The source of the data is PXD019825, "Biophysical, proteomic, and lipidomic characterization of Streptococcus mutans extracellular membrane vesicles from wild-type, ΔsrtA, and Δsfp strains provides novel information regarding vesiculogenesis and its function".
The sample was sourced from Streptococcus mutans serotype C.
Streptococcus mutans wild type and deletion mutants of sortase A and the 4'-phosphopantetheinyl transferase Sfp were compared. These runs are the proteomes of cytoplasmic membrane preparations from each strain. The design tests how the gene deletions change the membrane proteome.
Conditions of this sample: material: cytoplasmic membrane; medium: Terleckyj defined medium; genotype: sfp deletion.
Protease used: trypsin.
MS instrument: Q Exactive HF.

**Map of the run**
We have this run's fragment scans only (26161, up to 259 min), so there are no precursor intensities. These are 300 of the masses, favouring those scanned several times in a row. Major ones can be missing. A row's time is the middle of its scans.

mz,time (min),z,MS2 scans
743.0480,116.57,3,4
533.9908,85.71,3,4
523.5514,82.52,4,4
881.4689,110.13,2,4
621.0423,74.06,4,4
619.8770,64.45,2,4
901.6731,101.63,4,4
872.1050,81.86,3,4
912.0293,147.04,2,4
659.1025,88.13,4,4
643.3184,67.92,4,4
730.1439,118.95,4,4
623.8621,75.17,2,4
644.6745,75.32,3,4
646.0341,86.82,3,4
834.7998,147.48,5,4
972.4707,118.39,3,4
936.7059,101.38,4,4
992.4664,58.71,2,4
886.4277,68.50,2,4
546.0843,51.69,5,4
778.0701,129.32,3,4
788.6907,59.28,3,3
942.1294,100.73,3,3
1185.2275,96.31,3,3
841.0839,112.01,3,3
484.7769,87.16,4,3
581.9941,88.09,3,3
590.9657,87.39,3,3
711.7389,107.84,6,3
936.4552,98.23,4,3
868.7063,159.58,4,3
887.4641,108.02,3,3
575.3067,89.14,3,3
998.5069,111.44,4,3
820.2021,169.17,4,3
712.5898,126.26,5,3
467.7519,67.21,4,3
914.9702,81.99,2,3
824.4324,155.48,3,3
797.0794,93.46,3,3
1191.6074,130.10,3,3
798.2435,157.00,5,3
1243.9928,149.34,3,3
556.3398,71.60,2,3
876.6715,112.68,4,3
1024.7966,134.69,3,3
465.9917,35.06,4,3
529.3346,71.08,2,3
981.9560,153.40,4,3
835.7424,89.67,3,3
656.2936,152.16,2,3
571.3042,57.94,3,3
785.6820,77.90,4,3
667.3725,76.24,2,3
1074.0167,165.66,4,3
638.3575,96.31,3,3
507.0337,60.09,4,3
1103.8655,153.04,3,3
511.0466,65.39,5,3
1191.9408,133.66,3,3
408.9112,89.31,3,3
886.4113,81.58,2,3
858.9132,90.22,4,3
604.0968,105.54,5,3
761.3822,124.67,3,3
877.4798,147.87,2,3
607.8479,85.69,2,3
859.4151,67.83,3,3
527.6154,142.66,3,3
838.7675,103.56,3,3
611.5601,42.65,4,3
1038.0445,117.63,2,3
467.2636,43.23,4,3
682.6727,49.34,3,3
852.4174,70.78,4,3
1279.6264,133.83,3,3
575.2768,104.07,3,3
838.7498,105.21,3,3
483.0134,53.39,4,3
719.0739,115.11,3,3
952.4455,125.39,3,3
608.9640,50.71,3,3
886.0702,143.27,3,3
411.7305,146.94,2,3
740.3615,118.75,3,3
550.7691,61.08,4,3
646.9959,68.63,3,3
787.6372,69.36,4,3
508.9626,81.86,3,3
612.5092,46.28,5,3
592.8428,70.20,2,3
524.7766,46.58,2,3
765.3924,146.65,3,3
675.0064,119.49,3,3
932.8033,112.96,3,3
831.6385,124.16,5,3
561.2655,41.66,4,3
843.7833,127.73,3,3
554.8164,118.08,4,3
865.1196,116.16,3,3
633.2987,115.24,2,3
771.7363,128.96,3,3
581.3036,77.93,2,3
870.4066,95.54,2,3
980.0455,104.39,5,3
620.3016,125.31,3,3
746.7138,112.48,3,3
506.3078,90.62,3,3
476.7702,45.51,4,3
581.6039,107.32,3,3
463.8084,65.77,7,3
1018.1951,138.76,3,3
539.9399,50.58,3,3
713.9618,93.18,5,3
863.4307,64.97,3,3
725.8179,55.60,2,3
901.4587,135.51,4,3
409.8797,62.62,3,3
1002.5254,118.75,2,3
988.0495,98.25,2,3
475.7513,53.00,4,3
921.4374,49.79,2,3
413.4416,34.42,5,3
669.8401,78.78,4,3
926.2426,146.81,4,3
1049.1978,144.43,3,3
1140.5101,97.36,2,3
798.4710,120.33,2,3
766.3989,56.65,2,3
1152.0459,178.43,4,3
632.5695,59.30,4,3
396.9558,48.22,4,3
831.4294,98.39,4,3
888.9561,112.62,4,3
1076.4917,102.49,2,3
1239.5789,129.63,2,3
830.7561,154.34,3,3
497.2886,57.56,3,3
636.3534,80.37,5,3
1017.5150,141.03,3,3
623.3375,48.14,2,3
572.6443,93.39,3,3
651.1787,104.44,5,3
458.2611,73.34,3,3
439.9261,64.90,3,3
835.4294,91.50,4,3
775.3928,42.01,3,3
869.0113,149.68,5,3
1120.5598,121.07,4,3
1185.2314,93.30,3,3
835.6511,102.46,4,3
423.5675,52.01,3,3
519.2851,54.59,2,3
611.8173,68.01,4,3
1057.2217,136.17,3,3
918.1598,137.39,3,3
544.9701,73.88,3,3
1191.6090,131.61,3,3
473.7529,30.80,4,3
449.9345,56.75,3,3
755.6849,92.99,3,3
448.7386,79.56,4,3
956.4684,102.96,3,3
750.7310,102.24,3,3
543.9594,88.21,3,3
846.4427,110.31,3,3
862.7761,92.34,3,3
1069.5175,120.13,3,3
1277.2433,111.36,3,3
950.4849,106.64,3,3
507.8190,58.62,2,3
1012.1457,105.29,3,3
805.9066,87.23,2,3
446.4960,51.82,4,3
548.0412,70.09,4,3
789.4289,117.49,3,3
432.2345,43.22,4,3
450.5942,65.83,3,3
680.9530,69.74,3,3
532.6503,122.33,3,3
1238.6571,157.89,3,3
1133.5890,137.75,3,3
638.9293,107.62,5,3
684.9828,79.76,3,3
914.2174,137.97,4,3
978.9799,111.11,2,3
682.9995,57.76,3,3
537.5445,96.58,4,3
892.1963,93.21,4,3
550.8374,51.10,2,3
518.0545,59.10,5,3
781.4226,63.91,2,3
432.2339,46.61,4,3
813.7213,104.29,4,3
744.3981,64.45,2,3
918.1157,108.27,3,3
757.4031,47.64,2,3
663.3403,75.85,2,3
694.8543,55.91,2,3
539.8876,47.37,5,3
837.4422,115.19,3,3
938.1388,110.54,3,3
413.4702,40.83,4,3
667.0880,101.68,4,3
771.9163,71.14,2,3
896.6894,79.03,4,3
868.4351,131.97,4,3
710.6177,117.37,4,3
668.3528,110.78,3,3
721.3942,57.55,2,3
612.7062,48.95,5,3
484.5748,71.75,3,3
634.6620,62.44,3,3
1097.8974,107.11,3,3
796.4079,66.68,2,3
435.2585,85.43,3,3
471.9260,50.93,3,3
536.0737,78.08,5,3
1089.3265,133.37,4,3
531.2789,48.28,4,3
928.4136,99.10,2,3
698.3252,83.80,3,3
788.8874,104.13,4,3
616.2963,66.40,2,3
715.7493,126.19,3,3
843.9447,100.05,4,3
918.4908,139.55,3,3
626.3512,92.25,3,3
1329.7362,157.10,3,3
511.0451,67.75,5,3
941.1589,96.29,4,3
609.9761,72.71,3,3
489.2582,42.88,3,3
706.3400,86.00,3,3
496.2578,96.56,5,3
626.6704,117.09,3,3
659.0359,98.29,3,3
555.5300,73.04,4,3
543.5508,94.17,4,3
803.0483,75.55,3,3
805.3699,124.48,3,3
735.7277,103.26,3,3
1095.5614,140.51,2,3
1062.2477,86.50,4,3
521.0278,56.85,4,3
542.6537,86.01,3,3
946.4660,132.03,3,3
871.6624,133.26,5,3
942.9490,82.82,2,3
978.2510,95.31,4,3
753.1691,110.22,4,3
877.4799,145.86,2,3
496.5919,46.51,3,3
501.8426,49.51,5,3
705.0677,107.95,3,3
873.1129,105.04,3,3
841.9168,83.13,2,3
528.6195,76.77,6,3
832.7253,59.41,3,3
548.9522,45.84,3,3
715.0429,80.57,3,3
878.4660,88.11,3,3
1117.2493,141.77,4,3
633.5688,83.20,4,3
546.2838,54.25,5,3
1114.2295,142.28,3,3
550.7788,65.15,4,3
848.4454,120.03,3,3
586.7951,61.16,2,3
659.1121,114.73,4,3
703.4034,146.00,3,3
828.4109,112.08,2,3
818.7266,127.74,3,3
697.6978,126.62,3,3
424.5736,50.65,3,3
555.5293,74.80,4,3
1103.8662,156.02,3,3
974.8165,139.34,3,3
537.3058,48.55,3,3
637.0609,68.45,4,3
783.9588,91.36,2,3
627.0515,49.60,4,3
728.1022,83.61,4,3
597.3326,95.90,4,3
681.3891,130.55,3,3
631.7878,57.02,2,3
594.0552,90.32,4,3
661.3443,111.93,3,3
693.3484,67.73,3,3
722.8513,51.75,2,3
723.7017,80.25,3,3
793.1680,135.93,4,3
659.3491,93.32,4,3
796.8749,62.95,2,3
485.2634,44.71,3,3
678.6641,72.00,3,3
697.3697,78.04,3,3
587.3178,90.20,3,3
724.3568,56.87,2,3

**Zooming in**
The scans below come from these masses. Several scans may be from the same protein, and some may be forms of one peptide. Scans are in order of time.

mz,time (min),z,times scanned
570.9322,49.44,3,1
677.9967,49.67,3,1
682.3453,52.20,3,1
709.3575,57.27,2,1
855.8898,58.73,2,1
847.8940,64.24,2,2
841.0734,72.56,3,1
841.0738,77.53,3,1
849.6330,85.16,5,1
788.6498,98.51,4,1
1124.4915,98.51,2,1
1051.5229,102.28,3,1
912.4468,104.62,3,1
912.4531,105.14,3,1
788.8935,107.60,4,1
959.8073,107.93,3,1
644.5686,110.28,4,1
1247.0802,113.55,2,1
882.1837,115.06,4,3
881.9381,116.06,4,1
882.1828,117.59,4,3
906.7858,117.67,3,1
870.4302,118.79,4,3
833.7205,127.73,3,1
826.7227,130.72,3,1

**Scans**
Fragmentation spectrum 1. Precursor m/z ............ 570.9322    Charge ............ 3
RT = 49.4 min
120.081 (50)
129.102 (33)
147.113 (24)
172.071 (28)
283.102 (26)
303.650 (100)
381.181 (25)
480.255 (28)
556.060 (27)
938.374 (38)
Likeliest peptide: GNAGFVNLDDNNVM(+15.99)SK
Confidence: 0.90
Could also be: none
Source protein: Maltose/maltodextrin ABC transporter, sugar-binding protein MalX (malX, Q8DT28)
Fragment annotation: imm(F) = 120.081 | y8 = 938.374 | y1-H2O = 129.102 | b2 = 172.071 | y4 = 480.255 | b4-NH3 = 283.102 | y3 = 381.181 | y1 = 147.113

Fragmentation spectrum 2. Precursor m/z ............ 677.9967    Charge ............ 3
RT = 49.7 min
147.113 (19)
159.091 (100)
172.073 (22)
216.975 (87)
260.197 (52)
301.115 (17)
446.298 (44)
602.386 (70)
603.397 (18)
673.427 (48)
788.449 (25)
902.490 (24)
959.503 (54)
Likeliest peptide: NGEDAKGTNWGNDAGVSVLK
Confidence: 0.99
Could also be: none
Source protein: Maltose/maltodextrin ABC transporter, sugar-binding protein MalX (malX, Q8DT28)
Fragment annotation: imm(W) = 159.091 | y6 = 602.386 | y10 = 959.503 | y2 = 260.197 | y7 = 673.427 | y4 = 446.298 | y8 = 788.449 | y9 = 902.490 | b2 = 172.073 | y1 = 147.113 | b3 = 301.115

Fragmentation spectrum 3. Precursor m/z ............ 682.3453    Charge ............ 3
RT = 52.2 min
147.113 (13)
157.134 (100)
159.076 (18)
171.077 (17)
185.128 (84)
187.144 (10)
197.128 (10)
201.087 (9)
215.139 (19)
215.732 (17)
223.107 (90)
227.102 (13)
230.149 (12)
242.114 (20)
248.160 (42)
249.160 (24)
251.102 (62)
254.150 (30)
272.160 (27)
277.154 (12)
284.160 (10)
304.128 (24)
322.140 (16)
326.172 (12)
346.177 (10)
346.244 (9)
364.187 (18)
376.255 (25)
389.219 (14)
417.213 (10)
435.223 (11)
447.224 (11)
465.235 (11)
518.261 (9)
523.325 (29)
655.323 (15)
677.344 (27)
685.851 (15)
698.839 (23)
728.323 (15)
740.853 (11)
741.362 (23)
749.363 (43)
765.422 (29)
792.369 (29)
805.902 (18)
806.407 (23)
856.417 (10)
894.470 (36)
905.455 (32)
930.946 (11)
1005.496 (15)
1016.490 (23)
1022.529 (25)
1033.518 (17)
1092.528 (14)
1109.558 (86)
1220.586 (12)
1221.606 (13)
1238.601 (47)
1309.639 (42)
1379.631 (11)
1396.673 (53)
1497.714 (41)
Likeliest peptide: LASYLTSAESQENQFKTK
Confidence: 0.99
Could also be: none
Source protein: Maltose/maltodextrin ABC transporter, sugar-binding protein MalX (malX, Q8DT28)
Fragment annotation: a2 = 157.134 | SY-CO internal = 223.107 | y9 = 1109.558 | b2 = 185.128 | SY internal = 251.102 | y12 = 1396.673 | y10 = 1238.601 | y13++ = 749.363 | y2 = 248.160 | y11 = 1309.639 | y13 = 1497.714 | y7 = 894.470 | b3-H2O = 254.150 | y6 = 765.422 | y4 = 523.325 | b3 = 272.160 | y3 = 376.255 | y8 = 1022.529 | YL-CO internal = 249.160 | y12++ = 698.839 | y14++ 13C = 806.407 | LT internal = 215.139 | y14++ = 805.902 | SYL internal = 364.187 | b10-H2O = 1005.496 | y11++ = 655.323 | y9-NH3 = 1092.528 | y1 = 147.113 | y10-H2O = 1220.586 | YL internal = 277.154 | y2-H2O = 230.149 | y16++ = 930.946 | b4 = 435.223 | SYLT internal = 465.235 | y13-NH3++ = 740.853 | y12-NH3 = 1379.631 | LT-H2O internal = 197.128 | b4-H2O = 417.213 | SYL-H2O internal = 346.177 | LT-CO internal = 187.144 | AE internal = 201.087
Likely also present: SAYKDYKPEVTAQVIQLDSEDKAK/4 at m/z 682.35, with b2 = 159.076 | b3 = 322.140 | y3 = 346.244 | y6 = 677.344 | b6 = 728.323 | y7 = 792.369 | b7 = 856.417 | y8 = 905.455 | y9 = 1033.518

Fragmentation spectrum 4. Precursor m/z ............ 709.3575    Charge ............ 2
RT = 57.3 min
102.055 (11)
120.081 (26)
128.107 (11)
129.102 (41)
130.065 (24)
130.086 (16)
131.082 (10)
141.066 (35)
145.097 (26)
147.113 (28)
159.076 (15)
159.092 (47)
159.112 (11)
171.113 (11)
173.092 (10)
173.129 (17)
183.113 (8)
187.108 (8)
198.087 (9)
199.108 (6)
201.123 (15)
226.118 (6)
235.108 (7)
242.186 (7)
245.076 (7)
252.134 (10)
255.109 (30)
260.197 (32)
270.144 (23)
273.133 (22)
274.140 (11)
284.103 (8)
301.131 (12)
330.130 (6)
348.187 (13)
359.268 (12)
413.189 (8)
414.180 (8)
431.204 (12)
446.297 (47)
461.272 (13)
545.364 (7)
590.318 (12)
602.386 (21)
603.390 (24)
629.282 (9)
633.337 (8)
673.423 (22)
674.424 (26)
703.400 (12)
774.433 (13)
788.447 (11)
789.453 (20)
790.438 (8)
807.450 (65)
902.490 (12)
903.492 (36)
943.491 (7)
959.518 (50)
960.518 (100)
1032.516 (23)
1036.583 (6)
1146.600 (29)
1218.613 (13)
Compared with scan 2, the neutral mass is about 614.27 Da lighter. The peaks in common include that scan's y1, y2, y4, y6, y7, y8, y9 and y10.
Likeliest peptide: GTNWGNDAGVSVLK
Confidence: 0.99
Could also be: none
Source protein: Maltose/maltodextrin ABC transporter, sugar-binding protein MalX (malX, Q8DT28)
Fragment annotation: y10 = 959.518 | y4 = 446.297 | imm(W) = 159.092 | y1-H2O = 129.102 | b2-H2O = 141.066 | y2 = 260.197 | b3-H2O = 255.109 | y1 = 147.113 | y7 = 673.423 | y6 = 602.386 | y1-NH3 = 130.086 | b2 = 159.076 | y9 = 902.490 | y3 = 359.268 | y8 = 788.447 | a2 = 131.082 | y5 = 545.364 | y2-H2O = 242.186

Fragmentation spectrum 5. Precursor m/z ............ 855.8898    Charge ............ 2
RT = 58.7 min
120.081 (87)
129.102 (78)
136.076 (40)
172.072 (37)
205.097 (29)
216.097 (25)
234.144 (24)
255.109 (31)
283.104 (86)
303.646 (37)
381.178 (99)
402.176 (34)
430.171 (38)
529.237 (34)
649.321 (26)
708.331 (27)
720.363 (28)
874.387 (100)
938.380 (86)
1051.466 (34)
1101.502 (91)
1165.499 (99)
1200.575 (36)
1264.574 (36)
Same neutral mass as scan 1, in a different charge state, but 9 min later. The peaks in common include scan 1's b2, y3 and y8.
Likeliest peptide: GNAGFVNLDDNNVM(+15.99)SK
Confidence: 0.99
Could also be: none
Source protein: Maltose/maltodextrin ABC transporter, sugar-binding protein MalX (malX, Q8DT28)
Fragment annotation: y8-CH4SO = 874.387 | y3 = 381.178 | y10 = 1165.499 | imm(F) = 120.081 | y8 = 938.380 | b4-NH3 = 283.104 | y1-H2O = 129.102 | b5-NH3 = 430.171 | b2 = 172.072 | y11 = 1264.574 | y11-CH4SO = 1200.575 | y9 = 1051.466 | b6-NH3 = 529.237 | GF internal = 205.097 | y6 = 708.331 | y2 = 234.144

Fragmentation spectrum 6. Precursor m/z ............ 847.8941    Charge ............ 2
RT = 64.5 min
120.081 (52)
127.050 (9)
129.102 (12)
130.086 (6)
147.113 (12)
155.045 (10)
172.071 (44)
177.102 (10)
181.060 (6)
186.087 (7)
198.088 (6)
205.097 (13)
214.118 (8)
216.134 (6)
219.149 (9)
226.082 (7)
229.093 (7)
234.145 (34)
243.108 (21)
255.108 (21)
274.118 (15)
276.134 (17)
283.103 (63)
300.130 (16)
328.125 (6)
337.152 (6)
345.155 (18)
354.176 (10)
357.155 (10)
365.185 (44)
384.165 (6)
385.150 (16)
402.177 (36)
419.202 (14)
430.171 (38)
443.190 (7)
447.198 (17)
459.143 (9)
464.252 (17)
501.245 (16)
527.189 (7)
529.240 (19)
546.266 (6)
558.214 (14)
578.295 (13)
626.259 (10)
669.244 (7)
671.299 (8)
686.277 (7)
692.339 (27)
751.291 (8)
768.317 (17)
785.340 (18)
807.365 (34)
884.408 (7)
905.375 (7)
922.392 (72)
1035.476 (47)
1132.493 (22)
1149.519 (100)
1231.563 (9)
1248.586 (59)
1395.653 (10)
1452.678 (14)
Against scan 5, this peptide measures about 15.99 Da lighter. Shared peaks include that scan's b2 and y2. Moved by the same mass: scan 5's y3 to 365.185, y6 to 692.339, y8 to 922.392, y9 to 1035.476, y10 to 1149.519.
Likeliest peptide: GNAGFVNLDDNNVMSK
Confidence: 0.99
Could also be: none
Source protein: Maltose/maltodextrin ABC transporter, sugar-binding protein MalX (malX, Q8DT28)
Fragment annotation: y10 = 1149.519 | y8 = 922.392 | b4-NH3 = 283.103 | y11 = 1248.586 | imm(F) = 120.081 | y9 = 1035.476 | y3 = 365.185 | b2 = 172.071 | b5-NH3 = 430.171 | y7 = 807.365 | y2 = 234.145 | y6 = 692.339 | y10-NH3 = 1132.493 | b3 = 243.108 | b6-NH3 = 529.240 | y4 = 464.252 | AGF internal = 276.134 | b5 = 447.198 | b4 = 300.130 | a5 = 419.202 | y13 = 1452.678 | y5 = 578.295 | GF internal = 205.097 | y1 = 147.113 | y1-H2O = 129.102 | b2-NH3 = 155.045 | y12 = 1395.653 | GF-CO internal = 177.102 | DDNN internal = 459.143 | y11-NH3 = 1231.563 | VN internal = 214.118 | b3-NH3 = 226.082 | DNNV internal = 443.190 | NN internal = 229.093 | NA internal = 186.087 | y2-H2O = 216.134 | b6 = 546.266 | y1-NH3 = 130.086

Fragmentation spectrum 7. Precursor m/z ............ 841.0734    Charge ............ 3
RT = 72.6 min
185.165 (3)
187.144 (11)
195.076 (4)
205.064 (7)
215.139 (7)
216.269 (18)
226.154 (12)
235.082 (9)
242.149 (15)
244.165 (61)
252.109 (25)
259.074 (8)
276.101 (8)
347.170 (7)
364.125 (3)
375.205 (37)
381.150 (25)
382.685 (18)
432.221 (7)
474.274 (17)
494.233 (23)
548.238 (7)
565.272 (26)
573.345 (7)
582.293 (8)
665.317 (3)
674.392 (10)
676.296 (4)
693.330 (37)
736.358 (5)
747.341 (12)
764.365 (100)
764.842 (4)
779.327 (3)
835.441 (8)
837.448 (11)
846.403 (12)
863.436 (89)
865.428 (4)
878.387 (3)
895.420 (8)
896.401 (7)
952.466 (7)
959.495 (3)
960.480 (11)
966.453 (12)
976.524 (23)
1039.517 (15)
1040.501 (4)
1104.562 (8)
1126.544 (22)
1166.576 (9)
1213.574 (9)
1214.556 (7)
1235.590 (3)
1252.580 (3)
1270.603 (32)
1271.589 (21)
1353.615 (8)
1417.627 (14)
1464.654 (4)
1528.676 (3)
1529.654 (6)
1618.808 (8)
Likeliest peptide: NHELAQAVIQM(+15.99)GSSSDYTVVMPK
Confidence: 0.99
Could also be: none
Source protein: Maltose/maltodextrin ABC transporter, sugar-binding protein MalX (malX, Q8DT28)
Fragment annotation: b7 = 764.365 | b8 = 863.436 | y2 = 244.165 | y3 = 375.205 | b6 = 693.330 | y12 = 1270.603 | b5 = 565.272 | b2 = 252.109 | b3 = 381.150 | b9 = 976.524 | b4 = 494.233 | y10 = 1126.544 | b7++ = 382.685 | y4 = 474.274 | IQ internal = 242.149 | y9 = 1039.517 | y13 = 1417.627 | b7-NH3 = 747.341 | b8-NH3 = 846.403 | y2-H2O = 226.154 | y7 = 837.448 | y6 = 674.392 | y11 = 1213.574 | b2-NH3 = 235.082 | QM(+15.99) internal = 276.101 | b10 = 1104.562 | a8 = 835.441 | y8 = 952.466 | b6++ = 347.170 | b8++ = 432.221 | M(+15.99)G internal = 205.064 | y5 = 573.345 | b5-NH3 = 548.238 | y14-NH3++ = 764.842 | b6-NH3 = 676.296 | y14-NH3 = 1528.676 | y12-H2O = 1252.580 | b9-NH3 = 959.495 | b3-NH3 = 364.125

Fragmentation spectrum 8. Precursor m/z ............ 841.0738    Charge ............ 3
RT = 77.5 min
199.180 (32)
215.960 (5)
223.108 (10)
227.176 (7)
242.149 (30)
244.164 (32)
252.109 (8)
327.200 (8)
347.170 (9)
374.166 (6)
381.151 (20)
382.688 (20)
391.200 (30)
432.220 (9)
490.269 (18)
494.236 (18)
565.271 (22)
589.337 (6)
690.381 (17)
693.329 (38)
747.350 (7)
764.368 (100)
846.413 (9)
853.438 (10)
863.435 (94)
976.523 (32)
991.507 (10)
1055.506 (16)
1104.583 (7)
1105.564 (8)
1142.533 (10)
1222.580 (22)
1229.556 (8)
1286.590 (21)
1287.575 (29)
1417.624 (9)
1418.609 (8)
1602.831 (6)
The same precursor as scan 7, but 5 min later. A modification may sit on another residue here, which would move the fragments between the two sites. Recurring here: that scan's b7, b7++, b8, b8++, b9, b10, y2 and y13.
Likeliest peptide: NHELAQAVIQMGSSSDYTVVM(+15.99)PK
Confidence: 0.99
Could also be: none
Source protein: Maltose/maltodextrin ABC transporter, sugar-binding protein MalX (malX, Q8DT28)
Fragment annotation: b7 = 764.368 | b8 = 863.435 | b6 = 693.329 | b9 = 976.523 | y2 = 244.164 | IQ internal = 242.149 | y3 = 391.200 | b5 = 565.271 | y12 = 1286.590 | b3 = 381.151 | b7++ = 382.688 | y4 = 490.269 | b4 = 494.236 | y6 = 690.381 | y9 = 1055.506 | y7 = 853.438 | y9-CH4SO = 991.507 | y10 = 1142.533 | b8++ = 432.220 | b8-NH3 = 846.413 | y13 = 1417.624 | b6++ = 347.170 | y11 = 1229.556 | y3-CH4SO = 327.200 | b2 = 252.109 | b7-NH3 = 747.350 | b10 = 1104.583 | y5 = 589.337

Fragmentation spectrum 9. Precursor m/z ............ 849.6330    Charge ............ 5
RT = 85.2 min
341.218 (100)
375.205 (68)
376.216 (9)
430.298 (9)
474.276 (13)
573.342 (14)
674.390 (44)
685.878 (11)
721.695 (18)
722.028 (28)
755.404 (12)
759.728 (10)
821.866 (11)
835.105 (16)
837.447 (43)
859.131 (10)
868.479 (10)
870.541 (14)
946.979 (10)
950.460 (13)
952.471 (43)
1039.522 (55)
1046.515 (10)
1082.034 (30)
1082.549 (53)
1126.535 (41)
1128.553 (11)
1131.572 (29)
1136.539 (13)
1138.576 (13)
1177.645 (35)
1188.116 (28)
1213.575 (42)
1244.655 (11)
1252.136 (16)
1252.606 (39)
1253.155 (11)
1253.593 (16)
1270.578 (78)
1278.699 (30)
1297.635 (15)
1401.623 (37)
Against scan 7, the neutral mass is about 1722.93 Da heavier. Recurring here: scan 7's y5, y6, y7, y8, y9, y10, y11 and y12.
Likeliest peptide: NIIPSNKTVQNSDTVKNHELAQAVIQMGSSSDYTVVMPK
Confidence: 0.90
Could also be: none
Source protein: Maltose/maltodextrin ABC transporter, sugar-binding protein MalX (malX, Q8DT28)
Fragment annotation: b3 = 341.218 | y12 = 1270.578 | y3 = 375.205 | y9 = 1039.522 | y6 = 674.390 | y7 = 837.447 | y8 = 952.471 | y11 = 1213.575 | y10 = 1126.535 | y12-H2O = 1252.606 | y13 = 1401.623 | b12-H2O = 1278.699 | b23++ = 1252.136 | b23+++ = 835.105 | y12-NH3 = 1253.593 | y5 = 573.342 | y4 = 474.276 | b8 = 868.479

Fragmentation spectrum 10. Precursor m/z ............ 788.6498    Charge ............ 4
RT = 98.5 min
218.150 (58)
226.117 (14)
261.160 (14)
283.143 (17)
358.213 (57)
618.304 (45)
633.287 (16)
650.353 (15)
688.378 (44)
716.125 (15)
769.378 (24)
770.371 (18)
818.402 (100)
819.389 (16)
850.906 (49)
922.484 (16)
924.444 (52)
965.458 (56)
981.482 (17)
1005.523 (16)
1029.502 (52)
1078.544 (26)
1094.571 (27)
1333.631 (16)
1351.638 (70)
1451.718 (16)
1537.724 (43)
Likeliest peptide: FKQVNAYATAPLFYSVGDTLFGKNGEDAK
Confidence: 0.90
Could also be: none
Source protein: Maltose/maltodextrin ABC transporter, sugar-binding protein MalX (malX, Q8DT28)
Fragment annotation: y8 = 818.402 | y13 = 1351.638 | y2 = 218.150 | PLF internal = 358.213 | y9 = 965.458 | y17++ = 924.444 | y19++ = 1029.502 | y16++ = 850.906 | b6 = 688.378 | y15 = 1537.724 | b10 = 1094.571 | y10 = 1078.544 | y15++ = 769.378 | b9-H2O = 1005.523 | y13-H2O = 1333.631 | b8 = 922.484 | y6 = 633.287 | LF internal = 261.160

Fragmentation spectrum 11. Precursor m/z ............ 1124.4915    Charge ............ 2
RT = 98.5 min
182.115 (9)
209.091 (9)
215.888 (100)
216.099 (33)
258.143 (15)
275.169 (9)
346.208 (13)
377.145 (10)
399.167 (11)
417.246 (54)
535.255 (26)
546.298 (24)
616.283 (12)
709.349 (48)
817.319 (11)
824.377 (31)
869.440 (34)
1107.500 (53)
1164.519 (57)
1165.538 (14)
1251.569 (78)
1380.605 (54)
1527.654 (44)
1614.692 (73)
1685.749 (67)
Likeliest peptide: FGDGSVASFESGPWDYEAAQK
Confidence: 0.99
Could also be: none
Source protein: Maltose/maltodextrin ABC transporter, sugar-binding protein MalX (malX, Q8DT28)
Fragment annotation: y11 = 1251.569 | y14 = 1614.692 | y15 = 1685.749 | y10 = 1164.519 | y4 = 417.246 | y12 = 1380.605 | y9 = 1107.500 | y6 = 709.349 | y13 = 1527.654 | y7 = 824.377 | y5 = 546.298 | y2-NH3 = 258.143 | y3 = 346.208 | b7-H2O = 616.283 | PWD internal = 399.167 | b4 = 377.145 | y2 = 275.169

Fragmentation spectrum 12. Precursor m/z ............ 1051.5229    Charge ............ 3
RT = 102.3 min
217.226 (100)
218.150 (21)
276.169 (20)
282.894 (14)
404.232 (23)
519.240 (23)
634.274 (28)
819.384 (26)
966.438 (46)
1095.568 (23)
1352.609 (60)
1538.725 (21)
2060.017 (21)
Relative to scan 10, this peptide measures about 0.98 Da heavier. Shared peaks include scan 10's y2. Shifted by that mass: scan 10's y6 to 634.274, y8 to 819.384, y9 to 966.438, y13 to 1352.609, y15 to 1538.725.
Likeliest peptide: FKQVNAYATAPLFYSVGDTLFGKN(+0.98)GEDAK
Confidence: 0.90
Could also be: none
Source protein: Maltose/maltodextrin ABC transporter, sugar-binding protein MalX (malX, Q8DT28)
Fragment annotation: y13 = 1352.609 | y9 = 966.438 | y6 = 634.274 | y8 = 819.384 | b3 = 404.232 | y5 = 519.240 | y15 = 1538.725 | y2 = 218.150 | b2 = 276.169

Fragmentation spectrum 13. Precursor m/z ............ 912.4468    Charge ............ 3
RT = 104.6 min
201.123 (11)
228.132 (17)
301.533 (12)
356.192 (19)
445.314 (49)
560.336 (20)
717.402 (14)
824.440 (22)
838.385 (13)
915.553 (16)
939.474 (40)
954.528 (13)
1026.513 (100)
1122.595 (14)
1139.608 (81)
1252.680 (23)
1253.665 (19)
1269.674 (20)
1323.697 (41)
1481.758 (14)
Likeliest peptide: LNQM(+15.99)STFWTESAAILSDTYN(+0.98)GKIK
Confidence: 0.95
Could also be: none
Source protein: Maltose/maltodextrin ABC transporter, sugar-binding protein MalX (malX, Q8DT28)
Fragment annotation: y9 = 1026.513 | y10 = 1139.608 | y4 = 445.314 | y12 = 1323.697 | y8 = 939.474 | y11 = 1252.680 | y7 = 824.440 | y5 = 560.336 | b3 = 356.192 | b2 = 228.132 | y14 = 1481.758 | b7 = 838.385 | LS internal = 201.123

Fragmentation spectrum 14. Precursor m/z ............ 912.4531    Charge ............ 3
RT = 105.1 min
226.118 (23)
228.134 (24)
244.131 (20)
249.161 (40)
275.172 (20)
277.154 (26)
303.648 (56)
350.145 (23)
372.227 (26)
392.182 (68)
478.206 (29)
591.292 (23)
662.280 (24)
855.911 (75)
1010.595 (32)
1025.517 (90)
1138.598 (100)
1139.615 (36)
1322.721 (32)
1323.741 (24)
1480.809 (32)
Likeliest peptide: LNQM(+15.99)STFWTESAAILSDTYNGKIK via the M+1 peak
Confidence: 0.60
Could also be: none
Source protein: Maltose/maltodextrin ABC transporter, sugar-binding protein MalX (malX, Q8DT28), if the peptide is right
Fragment annotation: y10 = 1138.598 | y9 = 1025.517 | y14 = 1480.809 | y12 = 1322.721 | b2 = 228.134

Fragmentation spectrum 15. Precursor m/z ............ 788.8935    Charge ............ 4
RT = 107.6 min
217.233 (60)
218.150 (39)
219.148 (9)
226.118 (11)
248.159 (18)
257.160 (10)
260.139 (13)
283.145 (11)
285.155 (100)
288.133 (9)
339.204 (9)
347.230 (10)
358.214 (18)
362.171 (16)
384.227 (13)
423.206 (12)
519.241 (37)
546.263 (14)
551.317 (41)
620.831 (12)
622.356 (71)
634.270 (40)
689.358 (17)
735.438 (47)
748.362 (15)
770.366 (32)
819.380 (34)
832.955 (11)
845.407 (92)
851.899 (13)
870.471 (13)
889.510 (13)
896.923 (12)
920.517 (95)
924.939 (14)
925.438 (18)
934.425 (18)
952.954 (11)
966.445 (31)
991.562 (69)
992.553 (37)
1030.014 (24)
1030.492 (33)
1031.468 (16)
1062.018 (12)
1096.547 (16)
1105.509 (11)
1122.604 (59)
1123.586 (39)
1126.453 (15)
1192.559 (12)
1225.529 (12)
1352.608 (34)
The same neutral mass as scan 12, in a different charge state, but 5 min later. Recurring here: that scan's y2, y5, y6, y8, y9 and y13.
Likeliest peptide: FKQVNAYATAPLFYSVGDTLFGKN(+0.98)GEDAK
Confidence: 0.90
Could also be: none
Source protein: Maltose/maltodextrin ABC transporter, sugar-binding protein MalX (malX, Q8DT28)
Fragment annotation: y6 = 634.270 | y2 = 218.150 | y5 = 519.241 | y13 = 1352.608 | y8 = 819.380 | y9 = 966.445 | y19++ = 1030.014 | y17++ 13C = 925.438 | y17++ = 924.939

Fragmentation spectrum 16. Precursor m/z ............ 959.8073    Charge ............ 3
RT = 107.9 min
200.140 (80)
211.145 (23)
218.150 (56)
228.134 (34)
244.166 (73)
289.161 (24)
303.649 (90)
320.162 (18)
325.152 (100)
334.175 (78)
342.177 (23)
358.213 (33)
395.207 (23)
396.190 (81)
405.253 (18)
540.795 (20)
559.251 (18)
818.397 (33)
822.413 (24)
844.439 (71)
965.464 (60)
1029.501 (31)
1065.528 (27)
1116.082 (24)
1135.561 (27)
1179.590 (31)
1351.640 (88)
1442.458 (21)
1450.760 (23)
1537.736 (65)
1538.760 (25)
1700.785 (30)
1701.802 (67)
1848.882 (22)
Likeliest peptide: QVNAYATAPLFYSVGDTLFGKNGEDAK via the M+1 peak
Confidence: 0.90
Could also be: none
Source protein: Maltose/maltodextrin ABC transporter, sugar-binding protein MalX (malX, Q8DT28)
Fragment annotation: b3-NH3 = 325.152 | y13 = 1351.640 | b4-NH3 = 396.190 | a2 = 200.140 | y16 13C = 1701.802 | y15 = 1537.736 | y9 = 965.464 | y2 = 218.150 | b2 = 228.134 | PLF internal = 358.213 | y8 = 818.397 | y19++ = 1029.501 | y11 = 1179.590 | y16 = 1700.785 | b3 = 342.177 | PL internal = 211.145 | b4-H2O = 395.207 | b5-NH3 = 559.251

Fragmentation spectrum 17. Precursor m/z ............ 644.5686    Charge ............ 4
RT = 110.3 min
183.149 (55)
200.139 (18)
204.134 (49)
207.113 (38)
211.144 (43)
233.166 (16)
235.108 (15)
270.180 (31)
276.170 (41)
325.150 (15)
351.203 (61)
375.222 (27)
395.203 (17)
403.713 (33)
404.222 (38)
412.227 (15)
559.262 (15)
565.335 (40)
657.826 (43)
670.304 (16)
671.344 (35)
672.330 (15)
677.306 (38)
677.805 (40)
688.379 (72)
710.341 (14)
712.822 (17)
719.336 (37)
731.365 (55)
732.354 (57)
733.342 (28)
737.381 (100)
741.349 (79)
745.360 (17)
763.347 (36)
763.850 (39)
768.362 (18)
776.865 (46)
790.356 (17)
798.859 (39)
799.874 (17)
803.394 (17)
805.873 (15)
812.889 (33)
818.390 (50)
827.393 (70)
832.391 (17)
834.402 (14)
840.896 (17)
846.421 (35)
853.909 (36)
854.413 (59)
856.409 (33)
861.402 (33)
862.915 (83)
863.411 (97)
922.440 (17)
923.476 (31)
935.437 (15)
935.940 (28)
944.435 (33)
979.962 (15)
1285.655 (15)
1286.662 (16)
Likeliest peptide: no peptide assigned

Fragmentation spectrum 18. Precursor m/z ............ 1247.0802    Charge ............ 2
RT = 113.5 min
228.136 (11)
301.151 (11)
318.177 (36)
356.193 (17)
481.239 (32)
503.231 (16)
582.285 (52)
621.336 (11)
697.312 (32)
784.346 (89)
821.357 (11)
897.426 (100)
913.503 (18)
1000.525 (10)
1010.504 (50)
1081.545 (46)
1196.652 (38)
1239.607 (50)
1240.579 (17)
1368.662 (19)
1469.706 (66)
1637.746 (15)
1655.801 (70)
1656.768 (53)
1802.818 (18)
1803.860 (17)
Against scan 13, the neutral mass is about 242.17 Da lighter. Shared peaks include scan 13's b2 and b3. Moved by the same mass: scan 13's y8 to 697.312 (y6 here), y9 to 784.346 (y7 here), y10 to 897.426 (y8 here), y11 to 1010.504 (y9 here), y12 to 1081.545 (y10 here).
Likeliest peptide: LNQM(+15.99)STFWTESAAILSDTYNGK
Confidence: 0.99
Could also be: none
Source protein: Maltose/maltodextrin ABC transporter, sugar-binding protein MalX (malX, Q8DT28)
Fragment annotation: y8 = 897.426 | y7 = 784.346 | y15 = 1655.801 | y14 = 1469.706 | y5 = 582.285 | y9 = 1010.504 | y12 = 1239.607 | y10 = 1081.545 | y3 = 318.177 | y6 = 697.312 | y4 = 481.239 | y13 = 1368.662 | b3 = 356.193 | b4 = 503.231 | b7-NH3 = 821.357 | y3-NH3 = 301.151 | b2 = 228.136

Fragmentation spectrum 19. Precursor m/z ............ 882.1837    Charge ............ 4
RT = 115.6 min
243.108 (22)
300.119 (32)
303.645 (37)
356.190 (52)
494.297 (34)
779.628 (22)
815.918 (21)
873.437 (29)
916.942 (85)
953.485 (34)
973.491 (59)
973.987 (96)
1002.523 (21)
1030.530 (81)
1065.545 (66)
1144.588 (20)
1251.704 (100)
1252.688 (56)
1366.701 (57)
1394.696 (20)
Likeliest peptide: LNQMSTFWTESAAILSDTYN(+0.98)GKIKESDYLAK
Confidence: 0.85
Could also be: none
Source protein: Maltose/maltodextrin ABC transporter, sugar-binding protein MalX (malX, Q8DT28)
Fragment annotation: y11 = 1251.704 | y17++ 13C = 973.987 | y16++ = 916.942 | y19++ = 1065.545 | y17++ = 973.491 | y12 = 1366.701 | b3 = 356.190 | y4 = 494.297 | y8 = 953.485 | y15++ = 873.437 | NQ internal = 243.108 | y14++ = 815.918 | y21++ = 1144.588

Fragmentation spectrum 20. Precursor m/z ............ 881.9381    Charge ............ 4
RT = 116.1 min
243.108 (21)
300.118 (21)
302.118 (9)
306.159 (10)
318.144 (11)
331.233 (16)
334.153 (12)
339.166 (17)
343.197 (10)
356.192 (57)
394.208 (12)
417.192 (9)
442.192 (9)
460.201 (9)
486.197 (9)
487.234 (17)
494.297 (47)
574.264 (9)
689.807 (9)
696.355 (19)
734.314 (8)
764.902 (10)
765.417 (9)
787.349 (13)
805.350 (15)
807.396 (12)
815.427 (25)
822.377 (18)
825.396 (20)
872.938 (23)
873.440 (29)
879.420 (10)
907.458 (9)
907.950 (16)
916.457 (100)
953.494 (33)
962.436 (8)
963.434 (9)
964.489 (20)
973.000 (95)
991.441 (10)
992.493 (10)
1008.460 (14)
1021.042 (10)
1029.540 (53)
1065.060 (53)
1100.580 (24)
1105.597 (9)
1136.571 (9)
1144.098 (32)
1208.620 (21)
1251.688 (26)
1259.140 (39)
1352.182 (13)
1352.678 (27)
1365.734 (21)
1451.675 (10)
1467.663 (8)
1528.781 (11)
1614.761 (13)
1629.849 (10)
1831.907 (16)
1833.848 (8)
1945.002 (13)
Against scan 19, the neutral mass is about 0.98 Da lighter. Recurring here: that scan's b3, y4, y8 and y11. Shifted by that mass, divided by the ion's charge: that scan's y12 to 1365.734, y14++ to 815.427, y15++ to 872.938, y16++ to 916.457, y17++ to 973.000.
Likeliest peptide: LNQMSTFWTESAAILSDTYNGKIKESDYLAK
Confidence: 0.99
Could also be: none
Source protein: Maltose/maltodextrin ABC transporter, sugar-binding protein MalX (malX, Q8DT28)
Fragment annotation: y16++ = 916.457 | y17++ = 973.000 | b3 = 356.192 | y18++ = 1029.540 | y19++ = 1065.060 | y4 = 494.297 | y23++ = 1259.140 | y8 = 953.494 | y21++ = 1144.098 | y15++ 13C = 873.440 | y24++ 13C = 1352.678 | y11 = 1251.688 | y14++ = 815.427 | y20++ = 1100.580 | y15++ = 872.938 | y12 = 1365.734 | y22++ = 1208.620 | NQ internal = 243.108 | y17-NH3++ = 964.489 | y7 = 825.396 | y6 = 696.355 | b7 = 822.377 | b3-NH3 = 339.166 | b4 = 487.234 | y3 = 331.233 | y16-NH3++ = 907.950 | y16 = 1831.907 | b7-NH3 = 805.350 | b8 = 1008.460 | y17 = 1945.002 | y24++ = 1352.182 | y7-H2O = 807.396 | FW internal = 334.153 | y13++ = 764.902 | y14 = 1629.849 | FW-CO internal = 306.159 | b8-NH3 = 991.441 | SAAI internal = 343.197 | b5 = 574.264 | KESD internal = 460.201 | y16-H2O++ = 907.458 | b13 = 1467.663

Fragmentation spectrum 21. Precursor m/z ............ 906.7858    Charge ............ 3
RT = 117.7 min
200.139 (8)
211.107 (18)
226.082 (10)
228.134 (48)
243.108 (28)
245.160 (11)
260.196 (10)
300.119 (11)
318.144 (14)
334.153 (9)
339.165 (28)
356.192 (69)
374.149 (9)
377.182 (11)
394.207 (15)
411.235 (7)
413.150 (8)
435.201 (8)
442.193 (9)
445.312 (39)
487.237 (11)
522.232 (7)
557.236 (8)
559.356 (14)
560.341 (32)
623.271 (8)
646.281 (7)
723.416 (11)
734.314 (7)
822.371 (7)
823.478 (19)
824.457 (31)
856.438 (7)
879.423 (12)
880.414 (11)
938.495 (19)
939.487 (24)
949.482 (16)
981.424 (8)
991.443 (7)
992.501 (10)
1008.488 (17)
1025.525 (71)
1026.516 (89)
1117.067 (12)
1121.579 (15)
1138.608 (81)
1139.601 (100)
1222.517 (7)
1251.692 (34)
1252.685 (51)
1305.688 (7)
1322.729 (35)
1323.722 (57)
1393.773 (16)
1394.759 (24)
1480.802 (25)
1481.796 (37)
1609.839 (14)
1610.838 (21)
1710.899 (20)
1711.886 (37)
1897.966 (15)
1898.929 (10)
Compared with scan 20, this peptide measures about 806.39 Da lighter. The peaks in common include scan 20's b3 and b4. Shifted by that mass: scan 20's y12 to 559.356 (y5 here), y16 to 1025.525 (y9 here), y17 to 1138.608 (y10 here).
Likeliest peptide: LNQMSTFWTESAAILSDTYNGKIK
Confidence: 0.99
Could also be: none
Source protein: Maltose/maltodextrin ABC transporter, sugar-binding protein MalX (malX, Q8DT28)
Fragment annotation: y10 = 1138.608 | y9 = 1025.525 | b3 = 356.192 | y12 13C = 1323.722 | y11 13C = 1252.685 | b2 = 228.134 | y4 = 445.312 | y14 13C = 1481.796 | y12 = 1322.729 | y11 = 1251.692 | b3-NH3 = 339.165 | NQ internal = 243.108 | y14 = 1480.802 | y15 13C = 1610.838 | y16 = 1710.899 | y8 = 938.495 | b2-NH3 = 211.107 | y13 = 1393.773 | y10-NH3 = 1121.579 | y15 = 1609.839 | y5 = 559.356 | b4 = 487.237 | y2 = 260.196 | FW internal = 334.153 | NQM internal = 374.149 | a2 = 200.139 | b5-NH3 = 557.236 | TFW internal = 435.201 | STFW internal = 522.232

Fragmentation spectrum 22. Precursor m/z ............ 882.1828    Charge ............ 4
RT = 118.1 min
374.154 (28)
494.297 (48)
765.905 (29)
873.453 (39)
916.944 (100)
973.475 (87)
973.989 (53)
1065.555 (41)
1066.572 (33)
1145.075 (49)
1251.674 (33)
Same precursor as scan 19, but 3 min later. Shared peaks include that scan's y4, y16++, y17++ and y19++.
Likeliest peptide: LNQMSTFWTESAAILSDTYN(+0.98)GKIKESDYLAK
Confidence: 0.55
Could also be: none
Source protein: Maltose/maltodextrin ABC transporter, sugar-binding protein MalX (malX, Q8DT28), if the peptide is right
Fragment annotation: y16++ = 916.944 | y17++ = 973.475 | y4 = 494.297 | y19++ = 1065.555 | y11 = 1251.674 | y9 = 1066.572

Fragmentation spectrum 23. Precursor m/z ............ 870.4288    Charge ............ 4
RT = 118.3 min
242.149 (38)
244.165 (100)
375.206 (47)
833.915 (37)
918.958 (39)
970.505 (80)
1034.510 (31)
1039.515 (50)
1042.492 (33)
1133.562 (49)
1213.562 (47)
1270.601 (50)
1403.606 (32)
Likeliest peptide: TVQN(+0.98)SDTVKNHELAQAVIQMGSSSDYTVVMPK
Confidence: 0.20
Could also be: TVQNSDTVKN(+0.98)HELAQAVIQMGSSSDYTVVMPK (confidence 0.20); TVQ(+0.98)NSDTVKNHELAQAVIQMGSSSDYTVVMPK (confidence 0.10); TVQNSDTVKNHELAQ(+0.98)AVIQMGSSSDYTVVMPK (confidence 0.10)
These differ only in where the modification sits.
Source protein: Maltose/maltodextrin ABC transporter, sugar-binding protein MalX (malX, Q8DT28), if the peptide is right
Fragment annotation for the first candidate: y2 = 244.165 | y9 = 1039.515 | y12 = 1270.601 | b21++ = 1133.562 | y3 = 375.206 | b17++ = 918.958 | IQ internal = 242.149

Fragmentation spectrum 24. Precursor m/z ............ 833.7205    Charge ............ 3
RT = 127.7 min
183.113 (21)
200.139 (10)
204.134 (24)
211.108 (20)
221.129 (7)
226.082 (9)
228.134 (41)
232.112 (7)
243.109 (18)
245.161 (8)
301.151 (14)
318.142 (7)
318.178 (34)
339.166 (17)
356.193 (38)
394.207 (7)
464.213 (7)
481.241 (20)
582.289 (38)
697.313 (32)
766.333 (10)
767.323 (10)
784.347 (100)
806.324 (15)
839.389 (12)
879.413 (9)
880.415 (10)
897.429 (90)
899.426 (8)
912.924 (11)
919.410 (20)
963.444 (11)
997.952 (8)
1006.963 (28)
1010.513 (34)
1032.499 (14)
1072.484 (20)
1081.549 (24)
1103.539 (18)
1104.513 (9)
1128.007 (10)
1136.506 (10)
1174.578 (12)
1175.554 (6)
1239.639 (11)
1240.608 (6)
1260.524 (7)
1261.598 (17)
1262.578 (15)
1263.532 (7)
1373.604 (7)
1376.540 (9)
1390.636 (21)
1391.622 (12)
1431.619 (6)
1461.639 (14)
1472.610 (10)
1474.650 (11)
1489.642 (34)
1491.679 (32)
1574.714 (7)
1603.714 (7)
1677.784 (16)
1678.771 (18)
Relative to scan 18, this peptide measures about 5.99 Da heavier. Shared peaks include that scan's y3, y4, y5, y6, y7, y8, y9 and y10.
Likeliest peptide: LNQMSTFWTESAAILSDTYNGK + a sodium ion in place of a proton (+21.982 Da) (site open)
Confidence: 0.90
Could also be: none
Source protein: Maltose/maltodextrin ABC transporter, sugar-binding protein MalX (malX, Q8DT28)
Fragment annotation: y7 = 784.347 | y8 = 897.429 | b2 = 228.134 | b3 = 356.193 | y5 = 582.289 | b13 = 1489.642 | y9 = 1010.513 | y3 = 318.178 | y14 = 1491.679 | y6 = 697.313 | y18++ = 1006.963 | y10 = 1081.549 | y2 = 204.134 | y13 = 1390.636 | b2-NH3 = 211.108 | y19++ = 1072.484 | y4 = 481.241 | NQ internal = 243.109 | b3-NH3 = 339.166 | y15 = 1677.784 | y3-NH3 = 301.151 | a13 = 1461.639 | y15++ = 839.389 | y16++ = 912.924 | y17++ = 963.444 | y8-H2O 13C = 880.415 | y7-H2O = 766.333 | b13-NH3 = 1472.610 | y20++ = 1136.506 | a2 = 200.139 | y7-NH3 = 767.323 | y20-NH3++ = 1128.007 | y8-H2O = 879.413 | y18-H2O++ = 997.952 | y4-NH3 = 464.213 | b10 = 1260.524

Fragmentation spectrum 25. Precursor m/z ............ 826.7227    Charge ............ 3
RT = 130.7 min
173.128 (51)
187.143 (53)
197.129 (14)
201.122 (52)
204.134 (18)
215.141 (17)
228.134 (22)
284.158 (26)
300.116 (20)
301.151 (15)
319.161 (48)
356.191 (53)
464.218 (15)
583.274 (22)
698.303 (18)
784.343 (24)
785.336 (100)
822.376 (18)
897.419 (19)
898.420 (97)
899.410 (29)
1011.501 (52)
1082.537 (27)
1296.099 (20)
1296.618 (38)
Compared with scan 24, this peptide measures about 20.99 Da lighter. The peaks in common include scan 24's b2, b3 and y2.
Likeliest peptide: LNQMSTFWTESAAILSDTYN(+0.98)GK
Confidence: 0.98
Could also be: none
Source protein: Maltose/maltodextrin ABC transporter, sugar-binding protein MalX (malX, Q8DT28)
Fragment annotation: y7 = 785.336 | y8 = 898.420 | b3 = 356.191 | LS internal = 201.122 | y9 = 1011.501 | LS-CO internal = 173.128 | y3 = 319.161 | y10 = 1082.537 | y5 = 583.274 | b2 = 228.134 | y2 = 204.134 | y6 = 698.303 | b7 = 822.376 | y4-H2O = 464.218 | y3-H2O = 301.151

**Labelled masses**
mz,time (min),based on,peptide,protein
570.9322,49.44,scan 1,GNAGFVNLDDNNVM(+15.99)SK,malX
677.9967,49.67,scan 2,NGEDAKGTNWGNDAGVSVLK,malX
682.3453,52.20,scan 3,LASYLTSAESQENQFKTK,malX
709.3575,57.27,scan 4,GTNWGNDAGVSVLK,malX
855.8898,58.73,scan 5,GNAGFVNLDDNNVM(+15.99)SK,malX
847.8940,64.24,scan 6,GNAGFVNLDDNNVMSK,malX
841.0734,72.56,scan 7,NHELAQAVIQM(+15.99)GSSSDYTVVMPK,malX
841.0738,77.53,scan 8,NHELAQAVIQMGSSSDYTVVM(+15.99)PK,malX
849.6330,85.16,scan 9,NIIPSNKTVQNSDTVKNHELAQAVIQMGSSSDYTVVMPK,malX
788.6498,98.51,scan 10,FKQVNAYATAPLFYSVGDTLFGKNGEDAK,malX
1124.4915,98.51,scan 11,FGDGSVASFESGPWDYEAAQK,malX
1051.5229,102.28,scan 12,FKQVNAYATAPLFYSVGDTLFGKN(+0.98)GEDAK,malX
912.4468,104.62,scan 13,LNQM(+15.99)STFWTESAAILSDTYN(+0.98)GKIK,malX
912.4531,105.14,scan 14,LNQM(+15.99)STFWTESAAILSDTYNGKIK via the M+1 peak (uncertain),"malX, if the peptide is right"
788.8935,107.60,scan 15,FKQVNAYATAPLFYSVGDTLFGKN(+0.98)GEDAK,malX
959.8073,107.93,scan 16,QVNAYATAPLFYSVGDTLFGKNGEDAK via the M+1 peak,malX
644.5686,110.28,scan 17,unknown,-
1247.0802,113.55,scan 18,LNQM(+15.99)STFWTESAAILSDTYNGK,malX
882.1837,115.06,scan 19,LNQMSTFWTESAAILSDTYN(+0.98)GKIKESDYLAK,malX
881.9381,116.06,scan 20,LNQMSTFWTESAAILSDTYNGKIKESDYLAK,malX
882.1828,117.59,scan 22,LNQMSTFWTESAAILSDTYN(+0.98)GKIKESDYLAK (uncertain),"malX, if the peptide is right"
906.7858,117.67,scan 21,LNQMSTFWTESAAILSDTYNGKIK,malX
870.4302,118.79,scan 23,TVQN(+0.98)SDTVKNHELAQAVIQMGSSSDYTVVMPK (only a guess),"malX, if the peptide is right"
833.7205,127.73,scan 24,"LNQMSTFWTESAAILSDTYNGK and a sodium ion in place of a proton (+21.982 Da), position not fixed by the fragments",malX
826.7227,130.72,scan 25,LNQMSTFWTESAAILSDTYN(+0.98)GK,malX

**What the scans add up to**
- Scans 1, 2, 3, 4, 5, 6, 7, 8, 9, 10, 11, 12, 13, 15, 16, 18, 19, 20, 21, 24 and 25: 12 peptides of Maltose/maltodextrin ABC transporter, sugar-binding protein MalX (malX, Q8DT28). These scans cover residues 176-218, 225-261, 314-331 and 334-403 of its 415 residues. Scans 14, 22 and 23 may belong here too.